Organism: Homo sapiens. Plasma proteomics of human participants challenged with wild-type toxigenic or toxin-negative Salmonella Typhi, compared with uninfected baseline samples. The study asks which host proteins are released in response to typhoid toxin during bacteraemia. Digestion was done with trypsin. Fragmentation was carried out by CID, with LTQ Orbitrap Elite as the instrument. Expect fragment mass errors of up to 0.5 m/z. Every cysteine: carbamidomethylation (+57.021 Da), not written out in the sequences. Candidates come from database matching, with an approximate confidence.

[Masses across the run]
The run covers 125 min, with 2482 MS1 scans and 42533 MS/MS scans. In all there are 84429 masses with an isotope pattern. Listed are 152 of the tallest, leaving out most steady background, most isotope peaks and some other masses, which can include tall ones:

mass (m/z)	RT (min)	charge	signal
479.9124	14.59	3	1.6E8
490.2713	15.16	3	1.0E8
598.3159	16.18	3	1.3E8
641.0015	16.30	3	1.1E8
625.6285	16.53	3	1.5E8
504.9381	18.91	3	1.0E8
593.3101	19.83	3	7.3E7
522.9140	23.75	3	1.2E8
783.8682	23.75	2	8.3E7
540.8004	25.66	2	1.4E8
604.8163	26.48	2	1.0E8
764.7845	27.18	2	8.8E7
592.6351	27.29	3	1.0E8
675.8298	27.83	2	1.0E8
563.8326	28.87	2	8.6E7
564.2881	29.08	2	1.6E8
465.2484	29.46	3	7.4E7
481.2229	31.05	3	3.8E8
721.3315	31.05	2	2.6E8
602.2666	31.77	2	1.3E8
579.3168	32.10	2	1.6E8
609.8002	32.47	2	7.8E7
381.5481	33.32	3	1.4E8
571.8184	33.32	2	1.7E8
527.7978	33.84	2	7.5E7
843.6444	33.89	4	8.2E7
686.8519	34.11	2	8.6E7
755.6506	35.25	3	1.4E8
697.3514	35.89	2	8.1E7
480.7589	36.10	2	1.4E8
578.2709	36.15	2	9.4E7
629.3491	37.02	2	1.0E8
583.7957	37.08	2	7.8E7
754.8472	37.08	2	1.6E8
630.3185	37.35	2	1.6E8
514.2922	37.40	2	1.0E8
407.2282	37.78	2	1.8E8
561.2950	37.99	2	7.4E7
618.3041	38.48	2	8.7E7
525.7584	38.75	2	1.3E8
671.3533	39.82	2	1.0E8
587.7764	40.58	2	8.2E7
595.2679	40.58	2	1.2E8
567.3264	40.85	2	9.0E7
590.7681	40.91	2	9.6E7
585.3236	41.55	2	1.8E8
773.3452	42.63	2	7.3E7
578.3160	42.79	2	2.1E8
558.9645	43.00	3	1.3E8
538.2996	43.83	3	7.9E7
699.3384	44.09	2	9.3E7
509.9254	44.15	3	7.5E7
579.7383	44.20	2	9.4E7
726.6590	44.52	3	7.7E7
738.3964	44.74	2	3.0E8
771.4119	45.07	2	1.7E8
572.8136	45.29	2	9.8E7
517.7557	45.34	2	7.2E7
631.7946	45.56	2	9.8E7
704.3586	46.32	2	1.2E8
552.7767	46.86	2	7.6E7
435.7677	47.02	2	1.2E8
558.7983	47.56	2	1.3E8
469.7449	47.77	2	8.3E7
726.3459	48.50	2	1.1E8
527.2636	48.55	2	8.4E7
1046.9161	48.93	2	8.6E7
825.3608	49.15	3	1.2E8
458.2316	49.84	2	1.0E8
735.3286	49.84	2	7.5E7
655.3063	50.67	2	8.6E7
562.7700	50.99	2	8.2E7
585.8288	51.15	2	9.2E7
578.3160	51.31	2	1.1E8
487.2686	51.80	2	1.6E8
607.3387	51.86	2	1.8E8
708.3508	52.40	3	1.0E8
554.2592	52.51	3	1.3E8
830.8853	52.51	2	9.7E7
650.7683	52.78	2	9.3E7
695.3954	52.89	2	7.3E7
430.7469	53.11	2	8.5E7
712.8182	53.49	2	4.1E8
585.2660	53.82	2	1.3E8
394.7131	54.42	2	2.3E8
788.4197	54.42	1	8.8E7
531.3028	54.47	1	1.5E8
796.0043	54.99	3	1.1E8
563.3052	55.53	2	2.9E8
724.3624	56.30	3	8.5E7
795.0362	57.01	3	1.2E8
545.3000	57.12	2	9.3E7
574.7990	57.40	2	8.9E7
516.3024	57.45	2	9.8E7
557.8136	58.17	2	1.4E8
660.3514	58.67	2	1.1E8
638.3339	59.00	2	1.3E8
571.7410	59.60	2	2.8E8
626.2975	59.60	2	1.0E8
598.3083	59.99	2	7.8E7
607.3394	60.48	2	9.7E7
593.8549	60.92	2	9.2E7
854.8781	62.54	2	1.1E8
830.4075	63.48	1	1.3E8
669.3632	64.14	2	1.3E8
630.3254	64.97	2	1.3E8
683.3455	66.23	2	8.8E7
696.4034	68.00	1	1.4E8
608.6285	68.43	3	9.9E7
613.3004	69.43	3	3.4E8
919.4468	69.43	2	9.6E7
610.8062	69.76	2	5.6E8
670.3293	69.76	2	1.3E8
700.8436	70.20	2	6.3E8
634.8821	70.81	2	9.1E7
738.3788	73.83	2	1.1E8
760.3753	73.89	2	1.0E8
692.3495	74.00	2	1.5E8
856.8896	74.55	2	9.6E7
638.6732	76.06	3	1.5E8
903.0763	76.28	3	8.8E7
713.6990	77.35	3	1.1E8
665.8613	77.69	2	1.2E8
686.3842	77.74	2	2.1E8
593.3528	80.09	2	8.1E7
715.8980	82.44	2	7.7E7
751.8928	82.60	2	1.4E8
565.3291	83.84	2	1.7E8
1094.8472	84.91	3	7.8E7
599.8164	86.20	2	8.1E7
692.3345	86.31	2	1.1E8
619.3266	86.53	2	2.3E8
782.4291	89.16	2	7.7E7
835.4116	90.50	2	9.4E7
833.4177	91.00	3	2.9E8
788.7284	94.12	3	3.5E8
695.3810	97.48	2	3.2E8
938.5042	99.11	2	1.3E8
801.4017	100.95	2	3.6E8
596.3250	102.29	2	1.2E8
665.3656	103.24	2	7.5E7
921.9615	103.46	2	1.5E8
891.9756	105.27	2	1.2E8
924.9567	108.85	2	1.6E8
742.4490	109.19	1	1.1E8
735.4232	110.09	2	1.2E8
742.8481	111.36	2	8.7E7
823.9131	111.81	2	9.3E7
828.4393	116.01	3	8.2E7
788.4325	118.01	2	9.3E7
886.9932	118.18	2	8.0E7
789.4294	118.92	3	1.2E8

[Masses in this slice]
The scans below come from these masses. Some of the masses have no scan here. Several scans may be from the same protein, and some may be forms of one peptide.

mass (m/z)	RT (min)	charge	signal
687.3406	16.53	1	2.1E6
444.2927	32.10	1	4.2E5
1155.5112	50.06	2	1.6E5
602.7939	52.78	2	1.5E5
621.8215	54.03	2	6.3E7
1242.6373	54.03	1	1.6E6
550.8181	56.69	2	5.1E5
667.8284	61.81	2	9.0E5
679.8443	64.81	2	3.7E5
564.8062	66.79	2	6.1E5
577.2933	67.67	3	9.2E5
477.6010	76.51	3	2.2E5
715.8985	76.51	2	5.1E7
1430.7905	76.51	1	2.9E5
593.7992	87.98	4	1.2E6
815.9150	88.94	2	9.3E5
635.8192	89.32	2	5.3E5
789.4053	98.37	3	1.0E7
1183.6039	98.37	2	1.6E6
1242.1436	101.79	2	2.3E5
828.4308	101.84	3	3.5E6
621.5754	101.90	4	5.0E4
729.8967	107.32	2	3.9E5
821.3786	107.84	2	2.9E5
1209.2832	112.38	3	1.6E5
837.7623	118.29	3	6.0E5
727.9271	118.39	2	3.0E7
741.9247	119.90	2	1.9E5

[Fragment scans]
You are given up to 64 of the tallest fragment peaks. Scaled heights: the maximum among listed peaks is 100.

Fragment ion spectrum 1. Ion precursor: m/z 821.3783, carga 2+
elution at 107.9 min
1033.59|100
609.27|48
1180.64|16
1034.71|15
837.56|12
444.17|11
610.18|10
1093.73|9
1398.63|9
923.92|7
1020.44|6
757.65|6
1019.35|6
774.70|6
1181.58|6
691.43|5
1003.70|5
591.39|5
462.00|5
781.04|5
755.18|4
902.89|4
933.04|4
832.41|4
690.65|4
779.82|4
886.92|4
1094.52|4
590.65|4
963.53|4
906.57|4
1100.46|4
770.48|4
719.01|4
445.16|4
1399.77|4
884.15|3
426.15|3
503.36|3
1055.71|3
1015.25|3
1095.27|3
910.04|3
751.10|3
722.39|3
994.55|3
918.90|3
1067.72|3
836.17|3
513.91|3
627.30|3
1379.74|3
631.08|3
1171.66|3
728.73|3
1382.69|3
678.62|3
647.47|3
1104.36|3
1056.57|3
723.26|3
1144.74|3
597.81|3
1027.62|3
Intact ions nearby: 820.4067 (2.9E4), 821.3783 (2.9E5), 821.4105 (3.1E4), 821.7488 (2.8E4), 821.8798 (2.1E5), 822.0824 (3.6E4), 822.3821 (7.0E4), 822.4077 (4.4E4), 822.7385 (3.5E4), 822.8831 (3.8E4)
Peak assignments:
444.17  b4-H2O
609.27  b5 or y5
722.39  y6
837.56  y7
1033.59  y9
1034.71  y9 isotope
1180.64  y10
1181.58  y10 isotope
1398.63  b12
1399.77  b12 isotope
Peptide call: [Formyl]-MTSNFPVDLSDYPK (confidence 0.85)
Protein: Apolipoprotein B-100 (APOB, P04114)

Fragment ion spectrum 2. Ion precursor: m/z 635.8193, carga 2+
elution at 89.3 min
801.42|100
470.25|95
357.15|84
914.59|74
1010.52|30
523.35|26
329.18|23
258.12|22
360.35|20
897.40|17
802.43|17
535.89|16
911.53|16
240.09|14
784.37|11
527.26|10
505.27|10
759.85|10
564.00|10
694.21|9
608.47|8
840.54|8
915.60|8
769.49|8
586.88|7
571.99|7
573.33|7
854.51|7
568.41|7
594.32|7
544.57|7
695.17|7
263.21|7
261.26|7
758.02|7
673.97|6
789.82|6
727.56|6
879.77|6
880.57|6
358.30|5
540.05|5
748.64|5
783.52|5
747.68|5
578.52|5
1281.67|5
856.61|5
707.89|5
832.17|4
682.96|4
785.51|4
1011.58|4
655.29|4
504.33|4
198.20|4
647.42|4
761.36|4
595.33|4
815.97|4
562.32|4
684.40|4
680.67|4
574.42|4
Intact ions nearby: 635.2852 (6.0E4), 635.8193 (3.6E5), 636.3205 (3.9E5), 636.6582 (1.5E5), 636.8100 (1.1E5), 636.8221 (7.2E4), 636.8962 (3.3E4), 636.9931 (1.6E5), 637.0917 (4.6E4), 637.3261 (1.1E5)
Peak assignments:
240.09  b3-H2O
258.12  b3
261.26  y2
329.18  a4
357.15  b4
358.30  b4 isotope
360.35  y3
470.25  b5
505.27  y4-H2O
523.35  y4
535.89  y9 2+
783.52  y6-H2O
784.37  y6-NH3
785.51  y6-NH3 isotope
801.42  y6
802.43  y6 isotope
897.40  y7-NH3
911.53  b8
914.59  y7
915.60  y7 isotope
1010.52  b9
1011.58  b9 isotope
Peptide call: [Formyl]-ATGVLYDYVNK (confidence 0.90)
Protein: Apolipoprotein B-100 (APOB, P04114)

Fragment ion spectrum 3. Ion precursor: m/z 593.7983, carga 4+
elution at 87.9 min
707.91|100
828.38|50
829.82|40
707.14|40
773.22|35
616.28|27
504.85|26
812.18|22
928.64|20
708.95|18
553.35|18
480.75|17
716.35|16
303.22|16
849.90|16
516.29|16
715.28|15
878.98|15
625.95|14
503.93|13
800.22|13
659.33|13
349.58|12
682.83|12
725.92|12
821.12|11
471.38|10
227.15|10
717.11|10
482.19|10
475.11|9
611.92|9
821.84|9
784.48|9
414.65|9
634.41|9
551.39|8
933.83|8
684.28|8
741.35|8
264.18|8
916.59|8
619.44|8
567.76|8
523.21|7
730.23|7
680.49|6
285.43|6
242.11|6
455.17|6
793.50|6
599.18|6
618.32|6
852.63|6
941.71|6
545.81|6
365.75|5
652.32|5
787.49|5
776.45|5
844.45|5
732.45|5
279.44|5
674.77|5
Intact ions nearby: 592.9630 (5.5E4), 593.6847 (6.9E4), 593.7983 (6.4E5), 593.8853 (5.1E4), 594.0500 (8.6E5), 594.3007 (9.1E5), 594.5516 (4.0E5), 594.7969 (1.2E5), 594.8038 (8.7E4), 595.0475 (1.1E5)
Peak assignments:
303.22  y2
365.75  y7 2+
414.65  b7 2+
471.38  b8 2+
475.11  y4
480.75  y9 2+
567.76  b10-H2O 2+
599.18  b5-NH3
616.28  b5
652.32  y12 2+
659.33  y6
707.14  b12 2+
715.28  b6
716.35  y13 2+
730.23  y7
773.22  y14 2+
821.84  b14 2+
828.38  b7
829.82  y15 2+
878.98  y16 2+
Peptide call: DKDQEVLLQT[Dehydrated]FLDDASPGDKR (confidence 0.65); or DKDQEVLLQTFLD[Dehydrated]DASPGDKR (confidence 0.10); or DKDQEVLLQTFLDD[Dehydrated]ASPGDKR (confidence 0.05)
Localization is not certain.
Protein: Apolipoprotein B-100 (APOB, P04114)

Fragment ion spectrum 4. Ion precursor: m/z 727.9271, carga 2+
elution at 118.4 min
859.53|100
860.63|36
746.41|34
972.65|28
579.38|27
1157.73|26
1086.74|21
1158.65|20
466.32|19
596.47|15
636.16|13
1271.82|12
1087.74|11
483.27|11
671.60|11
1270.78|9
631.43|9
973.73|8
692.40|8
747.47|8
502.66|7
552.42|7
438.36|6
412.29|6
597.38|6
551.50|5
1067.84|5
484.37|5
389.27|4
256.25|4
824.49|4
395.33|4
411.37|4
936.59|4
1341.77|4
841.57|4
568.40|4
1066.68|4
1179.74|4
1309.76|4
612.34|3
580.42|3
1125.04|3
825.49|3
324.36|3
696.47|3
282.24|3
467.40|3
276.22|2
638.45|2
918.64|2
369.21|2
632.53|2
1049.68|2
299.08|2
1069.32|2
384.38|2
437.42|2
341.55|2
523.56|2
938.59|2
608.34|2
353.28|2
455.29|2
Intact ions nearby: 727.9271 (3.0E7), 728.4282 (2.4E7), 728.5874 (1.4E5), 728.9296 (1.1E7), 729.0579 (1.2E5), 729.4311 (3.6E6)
Peak assignments:
276.22  y2
369.21  b4
389.27  y3
466.32  b5-NH3
467.40  b5-NH3 isotope
483.27  b5
568.40  a6
579.38  b6-NH3 or y10 2+
596.47  b6
597.38  b6 isotope
631.43  y5
632.53  y5 isotope
636.16  y11 2+
671.60  y12 2+
746.41  y6
747.47  y6 isotope
824.49  b8
841.57  y7-H2O
859.53  y7
860.63  y7 isotope
936.59  b9-NH3
972.65  y8
973.73  y8 isotope
1049.68  b10-NH3
1066.68  b10
1086.74  y9
1087.74  y9 isotope
1157.73  y10
1158.65  y10 isotope
1179.74  b11
1270.78  y11
1341.77  y12
Peptide call: IAIANIIDEIIEK (confidence 0.99)
Protein: Apolipoprotein B-100 (APOB, P04114)

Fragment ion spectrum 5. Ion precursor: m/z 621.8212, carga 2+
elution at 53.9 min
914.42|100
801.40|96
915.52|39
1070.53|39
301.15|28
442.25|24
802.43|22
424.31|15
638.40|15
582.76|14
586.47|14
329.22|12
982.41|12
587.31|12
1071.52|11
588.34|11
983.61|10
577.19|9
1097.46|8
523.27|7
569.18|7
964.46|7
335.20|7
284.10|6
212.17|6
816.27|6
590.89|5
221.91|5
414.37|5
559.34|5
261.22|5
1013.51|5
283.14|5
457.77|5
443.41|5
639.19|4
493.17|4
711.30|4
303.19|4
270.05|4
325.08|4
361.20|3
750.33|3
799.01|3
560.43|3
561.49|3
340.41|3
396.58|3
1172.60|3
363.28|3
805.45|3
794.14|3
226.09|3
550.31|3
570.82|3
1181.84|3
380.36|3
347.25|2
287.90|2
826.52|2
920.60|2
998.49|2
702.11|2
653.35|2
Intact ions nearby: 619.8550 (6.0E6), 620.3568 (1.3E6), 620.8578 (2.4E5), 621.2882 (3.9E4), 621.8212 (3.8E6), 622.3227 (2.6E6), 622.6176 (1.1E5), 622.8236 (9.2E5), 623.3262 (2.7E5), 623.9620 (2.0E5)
Against scan 2, the neutral mass is about 28.00 Da lighter. Recurring here: that scan's y2, y4, y6 and y7. Shifted by that mass: scan 2's b4 to 329.22, b5 to 442.25, b9 to 982.41.
Peak assignments:
212.17  b3-H2O
261.22  y2
301.15  a4
329.22  b4
424.31  b5-H2O
442.25  b5
443.41  b5 isotope
457.77  y7 2+
523.27  y4
586.47  y10 2+
638.40  y5
801.40  y6
802.43  y6 isotope
914.42  y7
915.52  y7 isotope
964.46  b9-H2O
982.41  b9
1013.51  y8
1070.53  y9
1071.52  y9 isotope
Peptide call: ATGVLYDYVNK (confidence 0.99)
Protein: Apolipoprotein B-100 (APOB, P04114)

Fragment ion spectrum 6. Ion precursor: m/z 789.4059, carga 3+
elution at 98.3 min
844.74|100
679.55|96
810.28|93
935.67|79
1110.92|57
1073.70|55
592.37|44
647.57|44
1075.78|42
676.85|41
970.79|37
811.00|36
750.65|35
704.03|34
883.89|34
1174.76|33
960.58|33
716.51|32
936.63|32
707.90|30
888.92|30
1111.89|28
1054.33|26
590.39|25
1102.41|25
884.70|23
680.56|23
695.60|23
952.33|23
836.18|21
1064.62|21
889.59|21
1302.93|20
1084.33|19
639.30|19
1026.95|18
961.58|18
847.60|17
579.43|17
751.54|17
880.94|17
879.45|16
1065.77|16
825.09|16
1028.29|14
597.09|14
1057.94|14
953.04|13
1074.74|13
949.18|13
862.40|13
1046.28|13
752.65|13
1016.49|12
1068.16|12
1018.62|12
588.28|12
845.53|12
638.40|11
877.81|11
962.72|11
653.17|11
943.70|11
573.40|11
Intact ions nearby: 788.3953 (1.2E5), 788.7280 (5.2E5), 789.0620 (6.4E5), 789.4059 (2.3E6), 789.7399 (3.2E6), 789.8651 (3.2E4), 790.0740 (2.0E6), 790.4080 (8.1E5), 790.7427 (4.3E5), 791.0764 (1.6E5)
Peak assignments:
573.40  b5-NH3
590.39  b5
592.37  y5
597.09  y11 2+
647.57  y12 2+
679.55  y6
680.56  y6 isotope
704.03  y13 2+
716.51  b12 2+
750.65  y7
751.54  y7 isotope
825.09  y15 2+
844.74  b15 2+
847.60  b7
935.67  y9
936.63  y9 isotope
960.58  b8
970.79  y17 2+
1054.33  b19 2+
1064.62  y10
1065.77  y10 isotope
1073.70  b9
1074.74  b9 isotope
1084.33  y19 2+
1110.92  b20 2+
1174.76  b10
Peptide call: AQNLYQELLTQEGQASFQGLK (confidence 0.99)
Protein: Apolipoprotein B-100 (APOB, P04114)

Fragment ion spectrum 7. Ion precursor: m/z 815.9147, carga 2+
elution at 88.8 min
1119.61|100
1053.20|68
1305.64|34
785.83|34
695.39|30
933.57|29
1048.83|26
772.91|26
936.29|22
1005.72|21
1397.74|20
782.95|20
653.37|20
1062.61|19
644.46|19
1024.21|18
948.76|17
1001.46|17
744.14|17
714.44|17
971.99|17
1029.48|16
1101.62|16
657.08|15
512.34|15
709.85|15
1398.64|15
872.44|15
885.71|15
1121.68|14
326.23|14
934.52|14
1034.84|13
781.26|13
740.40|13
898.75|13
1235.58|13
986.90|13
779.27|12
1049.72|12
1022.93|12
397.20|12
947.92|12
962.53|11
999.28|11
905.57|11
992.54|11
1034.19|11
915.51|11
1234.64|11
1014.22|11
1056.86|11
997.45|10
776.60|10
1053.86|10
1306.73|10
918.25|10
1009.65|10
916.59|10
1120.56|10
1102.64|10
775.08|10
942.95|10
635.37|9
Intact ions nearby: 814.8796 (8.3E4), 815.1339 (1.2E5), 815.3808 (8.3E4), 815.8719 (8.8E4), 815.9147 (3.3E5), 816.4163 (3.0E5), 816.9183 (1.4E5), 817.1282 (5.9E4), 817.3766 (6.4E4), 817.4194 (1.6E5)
Peak assignments:
326.23  b3
397.20  y3
512.34  b4
653.37  y11 2+
695.39  y6
915.51  y8-H2O
933.57  y8
934.52  y8 isotope
1062.61  y9
1101.62  y10-H2O
1102.64  y10-H2O isotope
1119.61  y10
1120.56  y10 isotope
1121.68  b10
1234.64  b11
1305.64  y11
1306.73  y11 isotope
1397.74  b12
1398.64  b12 isotope
Peptide call: [Formyl]-LALWGEHTGQLYSK (confidence 0.85)
Protein: Apolipoprotein B-100 (APOB, P04114)

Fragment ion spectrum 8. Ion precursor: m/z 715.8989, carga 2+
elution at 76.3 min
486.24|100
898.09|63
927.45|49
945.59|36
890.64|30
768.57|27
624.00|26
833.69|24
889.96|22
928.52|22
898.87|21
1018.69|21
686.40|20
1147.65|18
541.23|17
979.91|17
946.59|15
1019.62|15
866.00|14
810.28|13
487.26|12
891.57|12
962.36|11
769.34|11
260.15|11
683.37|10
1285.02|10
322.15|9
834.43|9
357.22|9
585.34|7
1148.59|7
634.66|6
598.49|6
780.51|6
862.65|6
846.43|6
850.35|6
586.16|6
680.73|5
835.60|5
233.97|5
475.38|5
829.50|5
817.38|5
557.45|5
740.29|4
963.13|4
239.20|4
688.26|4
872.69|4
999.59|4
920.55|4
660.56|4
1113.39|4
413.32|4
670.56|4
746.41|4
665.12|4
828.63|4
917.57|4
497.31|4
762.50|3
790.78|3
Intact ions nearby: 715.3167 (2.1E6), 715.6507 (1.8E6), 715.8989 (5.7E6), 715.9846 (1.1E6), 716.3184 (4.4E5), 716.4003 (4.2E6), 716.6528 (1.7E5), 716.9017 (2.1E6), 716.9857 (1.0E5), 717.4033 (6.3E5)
Peak assignments:
260.15  y2
413.32  b4
486.24  y4
487.26  y4 isotope
541.23  b5
585.34  y5
598.49  b6
624.00  y11 2+
686.40  y6
828.63  b8-H2O
829.50  b8-NH3
833.69  y7
846.43  b8
890.64  y8
891.57  y8 isotope
917.57  a9
927.45  b9-H2O
945.59  b9
946.59  b9 isotope
1018.69  y9
1019.62  y9 isotope
1147.65  y10
1148.59  y10 isotope
Peptide call: ALVEQGFTVPEIK (confidence 0.99)
Protein: Apolipoprotein B-100 (APOB, P04114)

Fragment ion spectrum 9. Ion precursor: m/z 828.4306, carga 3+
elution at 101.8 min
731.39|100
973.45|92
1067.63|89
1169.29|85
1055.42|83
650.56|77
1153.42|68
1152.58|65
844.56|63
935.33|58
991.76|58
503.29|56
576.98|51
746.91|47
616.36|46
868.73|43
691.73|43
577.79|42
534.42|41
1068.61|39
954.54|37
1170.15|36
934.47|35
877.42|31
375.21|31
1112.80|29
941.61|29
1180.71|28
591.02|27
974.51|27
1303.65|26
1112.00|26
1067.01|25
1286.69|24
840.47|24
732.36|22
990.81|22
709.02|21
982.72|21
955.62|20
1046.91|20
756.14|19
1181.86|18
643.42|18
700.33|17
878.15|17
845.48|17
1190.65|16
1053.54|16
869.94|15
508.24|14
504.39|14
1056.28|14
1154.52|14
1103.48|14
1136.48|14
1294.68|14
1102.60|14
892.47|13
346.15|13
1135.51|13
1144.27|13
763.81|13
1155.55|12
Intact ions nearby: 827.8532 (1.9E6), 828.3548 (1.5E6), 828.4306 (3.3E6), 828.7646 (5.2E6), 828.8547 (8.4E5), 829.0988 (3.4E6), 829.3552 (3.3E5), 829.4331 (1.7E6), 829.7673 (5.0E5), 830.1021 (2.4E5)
Peak assignments:
375.21  y3
503.29  y4
504.39  y4 isotope
534.42  b10 2+
591.02  b11 2+
616.36  y5
643.42  y11-H2O 2+
691.73  b13 2+
709.02  y12 2+
731.39  y6
732.36  y6 isotope
746.91  b14-H2O 2+
756.14  b14 2+
840.47  b8
844.56  y7
845.48  y7 isotope
877.42  b16 2+
934.47  b17 2+
954.54  b9
955.62  b9 isotope
973.45  y8
974.51  y8 isotope
1055.42  b19 2+
1067.63  b10
1068.61  b10 isotope
1102.60  y9
1112.80  b20 2+
1169.29  b21 2+
1180.71  b11
1181.86  b11 isotope
1294.68  b12
1303.65  y11
Peptide call: NFVASHIANILNSEELDIQDLK (confidence 0.99)
Protein: Apolipoprotein B-100 (APOB, P04114)

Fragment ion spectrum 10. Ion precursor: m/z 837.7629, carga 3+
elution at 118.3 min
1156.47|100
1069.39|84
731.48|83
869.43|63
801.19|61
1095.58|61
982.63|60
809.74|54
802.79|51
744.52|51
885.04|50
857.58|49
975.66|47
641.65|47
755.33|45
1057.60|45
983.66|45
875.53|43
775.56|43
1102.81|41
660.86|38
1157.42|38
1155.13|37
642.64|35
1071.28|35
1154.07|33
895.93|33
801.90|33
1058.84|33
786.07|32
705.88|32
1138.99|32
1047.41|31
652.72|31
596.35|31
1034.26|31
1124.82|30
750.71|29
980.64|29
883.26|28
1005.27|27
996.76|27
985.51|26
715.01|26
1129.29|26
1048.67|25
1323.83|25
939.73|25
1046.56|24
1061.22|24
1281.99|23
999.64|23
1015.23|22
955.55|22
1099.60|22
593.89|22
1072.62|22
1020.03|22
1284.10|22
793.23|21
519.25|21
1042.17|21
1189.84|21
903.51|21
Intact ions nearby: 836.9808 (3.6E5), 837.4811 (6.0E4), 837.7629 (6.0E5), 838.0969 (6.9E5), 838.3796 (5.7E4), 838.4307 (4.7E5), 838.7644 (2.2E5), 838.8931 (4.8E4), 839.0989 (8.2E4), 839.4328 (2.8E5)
Peak assignments:
519.25  a5
652.72  y11 2+
731.48  y6
939.73  b17-H2O 2+
955.55  y8-H2O
982.63  b9
983.66  b9 isotope
1005.27  b18 2+
1069.39  b19 2+
1095.58  b10
1102.81  y9
1189.84  y10
Peptide call: [Formyl]-NFVASHIANILNSEELDIQDLK (confidence 0.25)
Protein: Apolipoprotein B-100 (APOB, P04114), if the peptide is right

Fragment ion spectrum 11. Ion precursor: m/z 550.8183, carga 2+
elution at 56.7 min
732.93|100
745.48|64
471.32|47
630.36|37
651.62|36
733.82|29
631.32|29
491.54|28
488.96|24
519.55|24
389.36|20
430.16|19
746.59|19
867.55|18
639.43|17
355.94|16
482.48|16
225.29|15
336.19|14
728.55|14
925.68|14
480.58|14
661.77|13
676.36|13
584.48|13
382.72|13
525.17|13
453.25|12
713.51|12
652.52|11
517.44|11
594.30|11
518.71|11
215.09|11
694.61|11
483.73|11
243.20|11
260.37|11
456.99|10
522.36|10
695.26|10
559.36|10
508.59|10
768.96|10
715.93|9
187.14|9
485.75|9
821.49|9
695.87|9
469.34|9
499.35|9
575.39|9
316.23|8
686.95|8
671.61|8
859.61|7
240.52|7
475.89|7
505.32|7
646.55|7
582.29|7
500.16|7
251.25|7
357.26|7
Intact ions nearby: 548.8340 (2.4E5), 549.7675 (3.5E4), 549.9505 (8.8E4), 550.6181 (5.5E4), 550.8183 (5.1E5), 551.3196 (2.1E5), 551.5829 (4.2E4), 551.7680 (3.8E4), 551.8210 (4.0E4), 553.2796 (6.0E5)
Peak assignments:
215.09  a2
225.29  b2-H2O
243.20  b2
389.36  y3
453.25  b4-H2O
471.32  b4
480.58  y8 2+
517.44  y4
584.48  b5
630.36  y5
745.48  y6
746.59  y6 isotope
Peptide call: [Formyl]-LTLDIQNKK (confidence 0.90)
Protein: Apolipoprotein B-100 (APOB, P04114)

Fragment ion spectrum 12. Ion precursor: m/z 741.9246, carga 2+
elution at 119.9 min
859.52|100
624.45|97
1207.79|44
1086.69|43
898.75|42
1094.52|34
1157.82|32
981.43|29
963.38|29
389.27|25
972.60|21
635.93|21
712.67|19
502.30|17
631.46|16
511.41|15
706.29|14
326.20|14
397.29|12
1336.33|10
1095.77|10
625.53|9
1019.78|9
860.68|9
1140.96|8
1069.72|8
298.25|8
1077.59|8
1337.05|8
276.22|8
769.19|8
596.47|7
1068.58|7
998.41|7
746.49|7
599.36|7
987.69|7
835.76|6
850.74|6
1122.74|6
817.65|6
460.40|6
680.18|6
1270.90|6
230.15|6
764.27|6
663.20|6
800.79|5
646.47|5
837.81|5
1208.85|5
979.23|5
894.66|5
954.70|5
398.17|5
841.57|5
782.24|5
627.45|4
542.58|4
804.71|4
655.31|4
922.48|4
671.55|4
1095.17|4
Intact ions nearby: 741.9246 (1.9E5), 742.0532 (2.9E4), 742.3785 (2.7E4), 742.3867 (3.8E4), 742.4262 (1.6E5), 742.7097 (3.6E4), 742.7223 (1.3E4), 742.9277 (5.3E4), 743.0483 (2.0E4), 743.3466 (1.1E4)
Relative to scan 4, this peptide measures about 28.00 Da heavier. Shared peaks include scan 4's y6, y7, y8, y9, y10, y11, y11 2+ and y12 2+. Moved by the same mass: that scan's b4 to 397.29, b5 to 511.41, b6 to 624.45, b10 to 1094.52, b11 to 1207.79.
Peak assignments:
276.22  y2
298.25  a3
326.20  b3
389.27  y3
397.29  b4
502.30  y4
511.41  b5
596.47  a6
624.45  b6
625.53  b6 isotope
631.46  y5
635.93  y11 2+
671.55  y12 2+
746.49  y6
841.57  y7-H2O
859.52  y7
860.68  y7 isotope
954.70  y8-H2O
963.38  b9-H2O
972.60  y8
981.43  b9
1068.58  y9-H2O
1069.72  y9-NH3
1077.59  b10-NH3
1086.69  y9
1094.52  b10
1157.82  y10
1207.79  b11
1208.85  b11 isotope
1270.90  y11
Peptide call: [Formyl]-IAIANIIDEIIEK (confidence 0.90)
Protein: Apolipoprotein B-100 (APOB, P04114)

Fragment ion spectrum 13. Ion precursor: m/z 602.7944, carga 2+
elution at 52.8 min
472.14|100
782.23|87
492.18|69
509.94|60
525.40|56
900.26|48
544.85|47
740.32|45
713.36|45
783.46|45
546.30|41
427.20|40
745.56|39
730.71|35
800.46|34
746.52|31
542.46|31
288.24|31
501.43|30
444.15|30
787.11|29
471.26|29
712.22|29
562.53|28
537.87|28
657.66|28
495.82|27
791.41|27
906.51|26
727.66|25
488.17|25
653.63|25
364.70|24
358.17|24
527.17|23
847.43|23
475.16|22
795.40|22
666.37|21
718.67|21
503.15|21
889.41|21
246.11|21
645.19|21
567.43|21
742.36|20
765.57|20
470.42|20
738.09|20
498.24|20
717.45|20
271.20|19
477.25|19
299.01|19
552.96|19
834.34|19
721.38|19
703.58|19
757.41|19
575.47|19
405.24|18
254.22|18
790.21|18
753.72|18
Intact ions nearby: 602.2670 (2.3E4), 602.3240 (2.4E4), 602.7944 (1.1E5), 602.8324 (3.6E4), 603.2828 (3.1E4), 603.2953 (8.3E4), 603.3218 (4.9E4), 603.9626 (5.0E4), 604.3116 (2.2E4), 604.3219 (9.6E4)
Peak assignments:
271.20  a3
299.01  b3
405.24  y3
471.26  b5
492.18  y4
713.36  b7
800.46  b8
906.51  y8
Peptide call: [Formyl]-GNVATEISTER (confidence 0.80)
Protein: Apolipoprotein B-100 (APOB, P04114), if the peptide is right

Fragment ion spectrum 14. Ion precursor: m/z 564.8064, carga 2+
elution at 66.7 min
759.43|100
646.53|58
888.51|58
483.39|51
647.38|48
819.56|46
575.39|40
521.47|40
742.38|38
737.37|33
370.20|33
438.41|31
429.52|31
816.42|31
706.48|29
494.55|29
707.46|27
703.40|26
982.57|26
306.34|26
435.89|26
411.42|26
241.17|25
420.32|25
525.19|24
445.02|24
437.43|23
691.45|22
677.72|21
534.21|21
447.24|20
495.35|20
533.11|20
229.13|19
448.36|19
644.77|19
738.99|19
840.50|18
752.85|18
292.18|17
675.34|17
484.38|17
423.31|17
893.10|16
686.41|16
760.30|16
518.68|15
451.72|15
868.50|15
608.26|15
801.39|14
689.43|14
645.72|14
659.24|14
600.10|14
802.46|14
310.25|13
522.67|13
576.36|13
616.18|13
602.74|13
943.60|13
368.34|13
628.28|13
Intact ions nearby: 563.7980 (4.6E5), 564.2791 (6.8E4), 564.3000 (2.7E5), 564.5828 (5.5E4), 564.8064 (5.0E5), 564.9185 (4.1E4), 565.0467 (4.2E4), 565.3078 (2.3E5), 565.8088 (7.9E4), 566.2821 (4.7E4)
Peak assignments:
241.17  b2
292.18  y2-H2O
310.25  y2
370.20  b3
420.32  y3-H2O
438.41  y3
445.02  y7 2+
483.39  b4
484.38  b4 isotope
494.55  y8 2+
575.39  y4
576.36  y4 isotope
646.53  y5
691.45  b6
759.43  y6
760.30  y6 isotope
819.56  b7
888.51  y7
982.57  b8
Peptide call: [Formyl]-LVELAHQYK (confidence 0.90)
Protein: Apolipoprotein B-100 (APOB, P04114)

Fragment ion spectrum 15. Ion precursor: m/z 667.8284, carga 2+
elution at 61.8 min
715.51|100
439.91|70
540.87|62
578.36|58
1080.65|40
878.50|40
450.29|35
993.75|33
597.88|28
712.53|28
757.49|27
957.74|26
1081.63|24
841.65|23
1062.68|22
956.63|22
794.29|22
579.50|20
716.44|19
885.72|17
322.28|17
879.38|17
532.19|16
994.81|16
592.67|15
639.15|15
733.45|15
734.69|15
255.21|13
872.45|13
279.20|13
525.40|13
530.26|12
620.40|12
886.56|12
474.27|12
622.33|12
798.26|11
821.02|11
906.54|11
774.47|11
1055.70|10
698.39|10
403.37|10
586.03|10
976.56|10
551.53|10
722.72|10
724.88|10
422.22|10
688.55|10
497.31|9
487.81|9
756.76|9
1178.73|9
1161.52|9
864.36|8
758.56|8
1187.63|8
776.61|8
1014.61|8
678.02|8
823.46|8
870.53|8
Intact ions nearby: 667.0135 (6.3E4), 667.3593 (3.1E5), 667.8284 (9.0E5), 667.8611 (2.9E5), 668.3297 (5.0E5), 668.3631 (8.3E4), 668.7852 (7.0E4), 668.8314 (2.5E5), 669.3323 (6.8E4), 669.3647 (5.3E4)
Peak assignments:
255.21  b2
322.28  y2
439.91  y6 2+
450.29  y3
497.31  y7 2+
540.87  y8 2+
578.36  y4
579.50  y4 isotope
620.40  b5
715.51  y5
716.44  y5 isotope
757.49  b6
758.56  b6 isotope
878.50  y6
879.38  y6 isotope
885.72  b7
886.56  b7 isotope
976.56  y7-NH3
993.75  y7
994.81  y7 isotope
1080.65  y8
1081.63  y8 isotope
Peptide call: [Formyl]-IISDYHQQFR (confidence 0.85)
Protein: Apolipoprotein B-100 (APOB, P04114)

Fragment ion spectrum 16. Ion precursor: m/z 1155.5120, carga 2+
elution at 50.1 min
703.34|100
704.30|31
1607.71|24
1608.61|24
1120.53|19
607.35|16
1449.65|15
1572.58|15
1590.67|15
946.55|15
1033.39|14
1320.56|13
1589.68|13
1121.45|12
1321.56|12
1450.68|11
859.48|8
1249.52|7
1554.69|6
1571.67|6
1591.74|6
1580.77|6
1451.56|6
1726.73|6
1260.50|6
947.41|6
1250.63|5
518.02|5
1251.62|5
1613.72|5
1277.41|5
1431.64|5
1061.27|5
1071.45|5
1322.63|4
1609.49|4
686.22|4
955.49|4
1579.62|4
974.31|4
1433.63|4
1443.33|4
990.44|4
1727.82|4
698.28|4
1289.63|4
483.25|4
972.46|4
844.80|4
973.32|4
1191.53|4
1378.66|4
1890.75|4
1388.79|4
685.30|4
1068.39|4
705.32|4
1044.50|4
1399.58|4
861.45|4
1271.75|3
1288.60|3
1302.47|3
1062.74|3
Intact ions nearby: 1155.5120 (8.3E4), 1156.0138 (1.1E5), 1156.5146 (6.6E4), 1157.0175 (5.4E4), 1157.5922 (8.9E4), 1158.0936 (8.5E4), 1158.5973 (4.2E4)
Peak assignments:
685.30  y7-H2O
686.22  y7-NH3
698.28  b5
703.34  y7
704.30  y7 isotope
859.48  y9
861.45  b6
946.55  y10
947.41  y10 isotope
972.46  b7-H2O
990.44  b7
1033.39  y11 or a8
1044.50  b8-NH3
1120.53  y12
1121.45  y12 isotope
1260.50  b10-NH3
1277.41  b10
1320.56  y14
1321.56  y14 isotope
1431.64  y15-H2O
1433.63  b12-H2O
1449.65  y15
1450.68  y15 isotope
1451.56  b12
1589.68  b14-H2O
1590.67  b14-NH3
1591.74  b14-NH3 isotope
1607.71  b14
1608.61  b14 isotope
1726.73  y17
1727.82  y17 isotope
Peptide call: [Formyl]-KYTYNYEAESSSGVPGTADSR (confidence 0.80); or K[Formyl]YTYNYEAESSSGVPGTADSR (confidence 0.05)
Localization is not certain.
Protein: Apolipoprotein B-100 (APOB, P04114)

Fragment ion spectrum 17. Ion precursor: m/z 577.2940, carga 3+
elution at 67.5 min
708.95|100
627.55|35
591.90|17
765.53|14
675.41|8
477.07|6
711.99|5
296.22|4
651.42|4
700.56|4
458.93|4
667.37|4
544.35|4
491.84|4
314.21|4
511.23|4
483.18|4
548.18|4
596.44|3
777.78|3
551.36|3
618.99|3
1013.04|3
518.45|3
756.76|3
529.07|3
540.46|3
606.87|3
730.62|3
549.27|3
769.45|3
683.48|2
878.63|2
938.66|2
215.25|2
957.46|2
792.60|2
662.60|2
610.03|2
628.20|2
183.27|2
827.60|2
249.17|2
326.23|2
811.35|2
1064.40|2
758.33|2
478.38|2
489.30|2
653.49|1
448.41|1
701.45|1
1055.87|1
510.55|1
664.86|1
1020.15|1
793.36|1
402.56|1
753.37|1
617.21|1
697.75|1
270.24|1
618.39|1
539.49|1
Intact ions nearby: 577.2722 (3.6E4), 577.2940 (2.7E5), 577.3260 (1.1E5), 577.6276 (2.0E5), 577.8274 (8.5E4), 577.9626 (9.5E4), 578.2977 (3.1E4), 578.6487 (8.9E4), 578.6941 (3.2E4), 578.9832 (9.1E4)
Peak assignments:
296.22  b3-H2O
314.21  b3
477.07  b4
491.84  y8 2+
548.18  b5
591.90  y10 2+
627.55  y11 2+
675.41  y5
708.95  y12 2+
765.53  y13 2+
792.60  b14 2+
Peptide call: [Formyl]-ATLYALSHAVNNYHK (confidence 0.80); or AT[Formyl]LYALSHAVNNYHK (confidence 0.05)
Localization is not certain.
Protein: Apolipoprotein B-100 (APOB, P04114)

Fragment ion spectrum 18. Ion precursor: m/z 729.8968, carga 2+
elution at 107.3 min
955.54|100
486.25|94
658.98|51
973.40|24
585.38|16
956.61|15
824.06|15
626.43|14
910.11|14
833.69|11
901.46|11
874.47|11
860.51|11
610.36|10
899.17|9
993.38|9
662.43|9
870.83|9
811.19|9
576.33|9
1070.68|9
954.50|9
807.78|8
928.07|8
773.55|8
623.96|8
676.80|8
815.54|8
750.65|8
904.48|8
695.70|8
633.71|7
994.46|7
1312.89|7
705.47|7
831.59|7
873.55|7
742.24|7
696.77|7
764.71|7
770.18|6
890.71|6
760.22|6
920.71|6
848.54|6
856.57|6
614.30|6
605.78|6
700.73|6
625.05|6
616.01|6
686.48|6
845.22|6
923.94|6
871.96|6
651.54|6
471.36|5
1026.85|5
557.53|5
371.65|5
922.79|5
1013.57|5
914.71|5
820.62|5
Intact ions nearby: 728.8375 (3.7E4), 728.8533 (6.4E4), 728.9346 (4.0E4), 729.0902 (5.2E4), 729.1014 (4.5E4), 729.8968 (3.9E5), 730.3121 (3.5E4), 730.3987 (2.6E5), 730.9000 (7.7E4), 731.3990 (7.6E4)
Against scan 8, the neutral mass is about 28.00 Da heavier. Recurring here: scan 8's y4, y5, y6, y7, y8 and y11 2+. Shifted by that mass: scan 8's b6 to 626.43, b8 to 874.47, b9 to 973.40.
Peak assignments:
486.25  y4
585.38  y5
623.96  y11 2+
626.43  b6
686.48  y6
773.55  b7
815.54  y7-H2O
833.69  y7
856.57  b8-H2O
873.55  y8-NH3
874.47  b8
890.71  y8
955.54  b9-H2O
973.40  b9
1070.68  b10
1312.89  b12
Peptide call: [Formyl]-ALVEQGFTVPEIK (confidence 0.90)
Protein: Apolipoprotein B-100 (APOB, P04114)

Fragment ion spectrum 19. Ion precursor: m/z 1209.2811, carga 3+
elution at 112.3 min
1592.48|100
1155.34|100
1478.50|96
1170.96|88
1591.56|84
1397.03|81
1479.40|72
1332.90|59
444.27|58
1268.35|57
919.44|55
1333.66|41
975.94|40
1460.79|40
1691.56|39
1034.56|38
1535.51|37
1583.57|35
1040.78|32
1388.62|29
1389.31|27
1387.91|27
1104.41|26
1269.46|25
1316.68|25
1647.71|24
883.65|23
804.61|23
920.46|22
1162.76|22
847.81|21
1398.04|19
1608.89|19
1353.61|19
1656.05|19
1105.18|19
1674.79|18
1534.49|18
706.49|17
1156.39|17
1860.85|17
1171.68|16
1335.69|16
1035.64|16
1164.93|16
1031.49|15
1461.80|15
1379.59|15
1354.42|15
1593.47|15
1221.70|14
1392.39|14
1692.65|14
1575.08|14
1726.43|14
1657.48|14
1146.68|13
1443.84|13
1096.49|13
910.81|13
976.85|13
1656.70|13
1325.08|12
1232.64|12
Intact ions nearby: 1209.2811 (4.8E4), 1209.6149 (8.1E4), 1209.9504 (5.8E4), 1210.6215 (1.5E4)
Peak assignments:
444.27  y4
706.49  y6
804.61  y14 2+
883.65  y16 2+
919.44  y8
920.46  y8 isotope
975.94  y18 2+
1031.49  y19-H2O 2+
1034.56  y9
1035.64  y9 isotope
1040.78  y19 2+
1104.41  y20 2+ or y29 3+
1155.34  y21 2+
1162.76  y10
1170.96  y31 3+
1268.35  y23 2+
1316.68  b11
1332.90  y24 2+
1353.61  b24 2+
1387.91  y25-H2O 2+
1397.03  y25 2+
1443.84  y13-NH3
1460.79  y13
1461.80  y13 isotope
1478.50  y26 2+
1591.56  b28 2+ or y28 2+
1656.05  y29 2+
1674.79  b14
1691.56  y30 2+
Peptide call: DKAQNLYQELLTQEGQASFQGLKDNVFDGLVR picked at isotope +1 (confidence 0.60); or DKAQNLYQELLTQ[Deamidated]EGQASFQGLKDNVFDGLVR (confidence 0.10); or DKAQNLYQELLTQEGQ[Deamidated]ASFQGLKDNVFDGLVR (confidence 0.05)
Protein: Apolipoprotein B-100 (APOB, P04114), if the peptide is right

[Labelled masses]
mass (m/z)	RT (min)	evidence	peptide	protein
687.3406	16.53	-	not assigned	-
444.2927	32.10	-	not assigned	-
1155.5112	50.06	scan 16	[Formyl]-KYTYNYEAESSSGVPGTADSR (site uncertain)	APOB
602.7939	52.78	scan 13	[Formyl]-GNVATEISTER (uncertain)	APOB, if the peptide is right
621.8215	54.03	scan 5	ATGVLYDYVNK	APOB
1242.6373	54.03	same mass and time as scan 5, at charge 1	ATGVLYDYVNK	APOB
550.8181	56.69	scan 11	[Formyl]-LTLDIQNKK	APOB
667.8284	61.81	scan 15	[Formyl]-IISDYHQQFR	APOB
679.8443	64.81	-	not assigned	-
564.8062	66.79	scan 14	[Formyl]-LVELAHQYK	APOB
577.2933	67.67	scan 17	[Formyl]-ATLYALSHAVNNYHK (site uncertain)	APOB
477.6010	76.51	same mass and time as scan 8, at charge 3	ALVEQGFTVPEIK	APOB
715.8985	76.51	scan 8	ALVEQGFTVPEIK	APOB
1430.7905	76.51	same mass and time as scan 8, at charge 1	ALVEQGFTVPEIK	APOB
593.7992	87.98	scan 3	DKDQEVLLQT[Dehydrated]FLDDASPGDKR (site uncertain)	APOB
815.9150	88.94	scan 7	[Formyl]-LALWGEHTGQLYSK	APOB
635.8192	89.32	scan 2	[Formyl]-ATGVLYDYVNK	APOB
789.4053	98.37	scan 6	AQNLYQELLTQEGQASFQGLK	APOB
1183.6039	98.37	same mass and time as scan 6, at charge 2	AQNLYQELLTQEGQASFQGLK	APOB
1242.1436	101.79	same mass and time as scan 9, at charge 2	NFVASHIANILNSEELDIQDLK	APOB
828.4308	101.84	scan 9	NFVASHIANILNSEELDIQDLK	APOB
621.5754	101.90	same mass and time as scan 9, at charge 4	NFVASHIANILNSEELDIQDLK	APOB
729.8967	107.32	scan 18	[Formyl]-ALVEQGFTVPEIK	APOB
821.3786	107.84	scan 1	[Formyl]-MTSNFPVDLSDYPK	APOB
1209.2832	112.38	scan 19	DKAQNLYQELLTQEGQASFQGLKDNVFDGLVR picked at isotope +1 (uncertain)	APOB, if the peptide is right
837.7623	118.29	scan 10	[Formyl]-NFVASHIANILNSEELDIQDLK (only a guess)	APOB, if the peptide is right
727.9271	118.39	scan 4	IAIANIIDEIIEK	APOB
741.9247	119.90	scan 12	[Formyl]-IAIANIIDEIIEK	APOB

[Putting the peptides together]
- Scans 1, 2, 3, 4, 5, 6, 7, 8, 9, 11, 12, 14, 15, 16, 17 and 18: 13 peptides of Apolipoprotein B-100 (APOB, P04114). These scans cover residues 51-71, 440-454, 538-558, 591-612, 1092-1100, 1189-1202, 1917-1930, 2196-2208, 2361-2369, 2579-2591, 4077-4087, 4148-4168 and 4487-4496 of its 4563 residues. Scans 10, 13 and 19 may belong here too.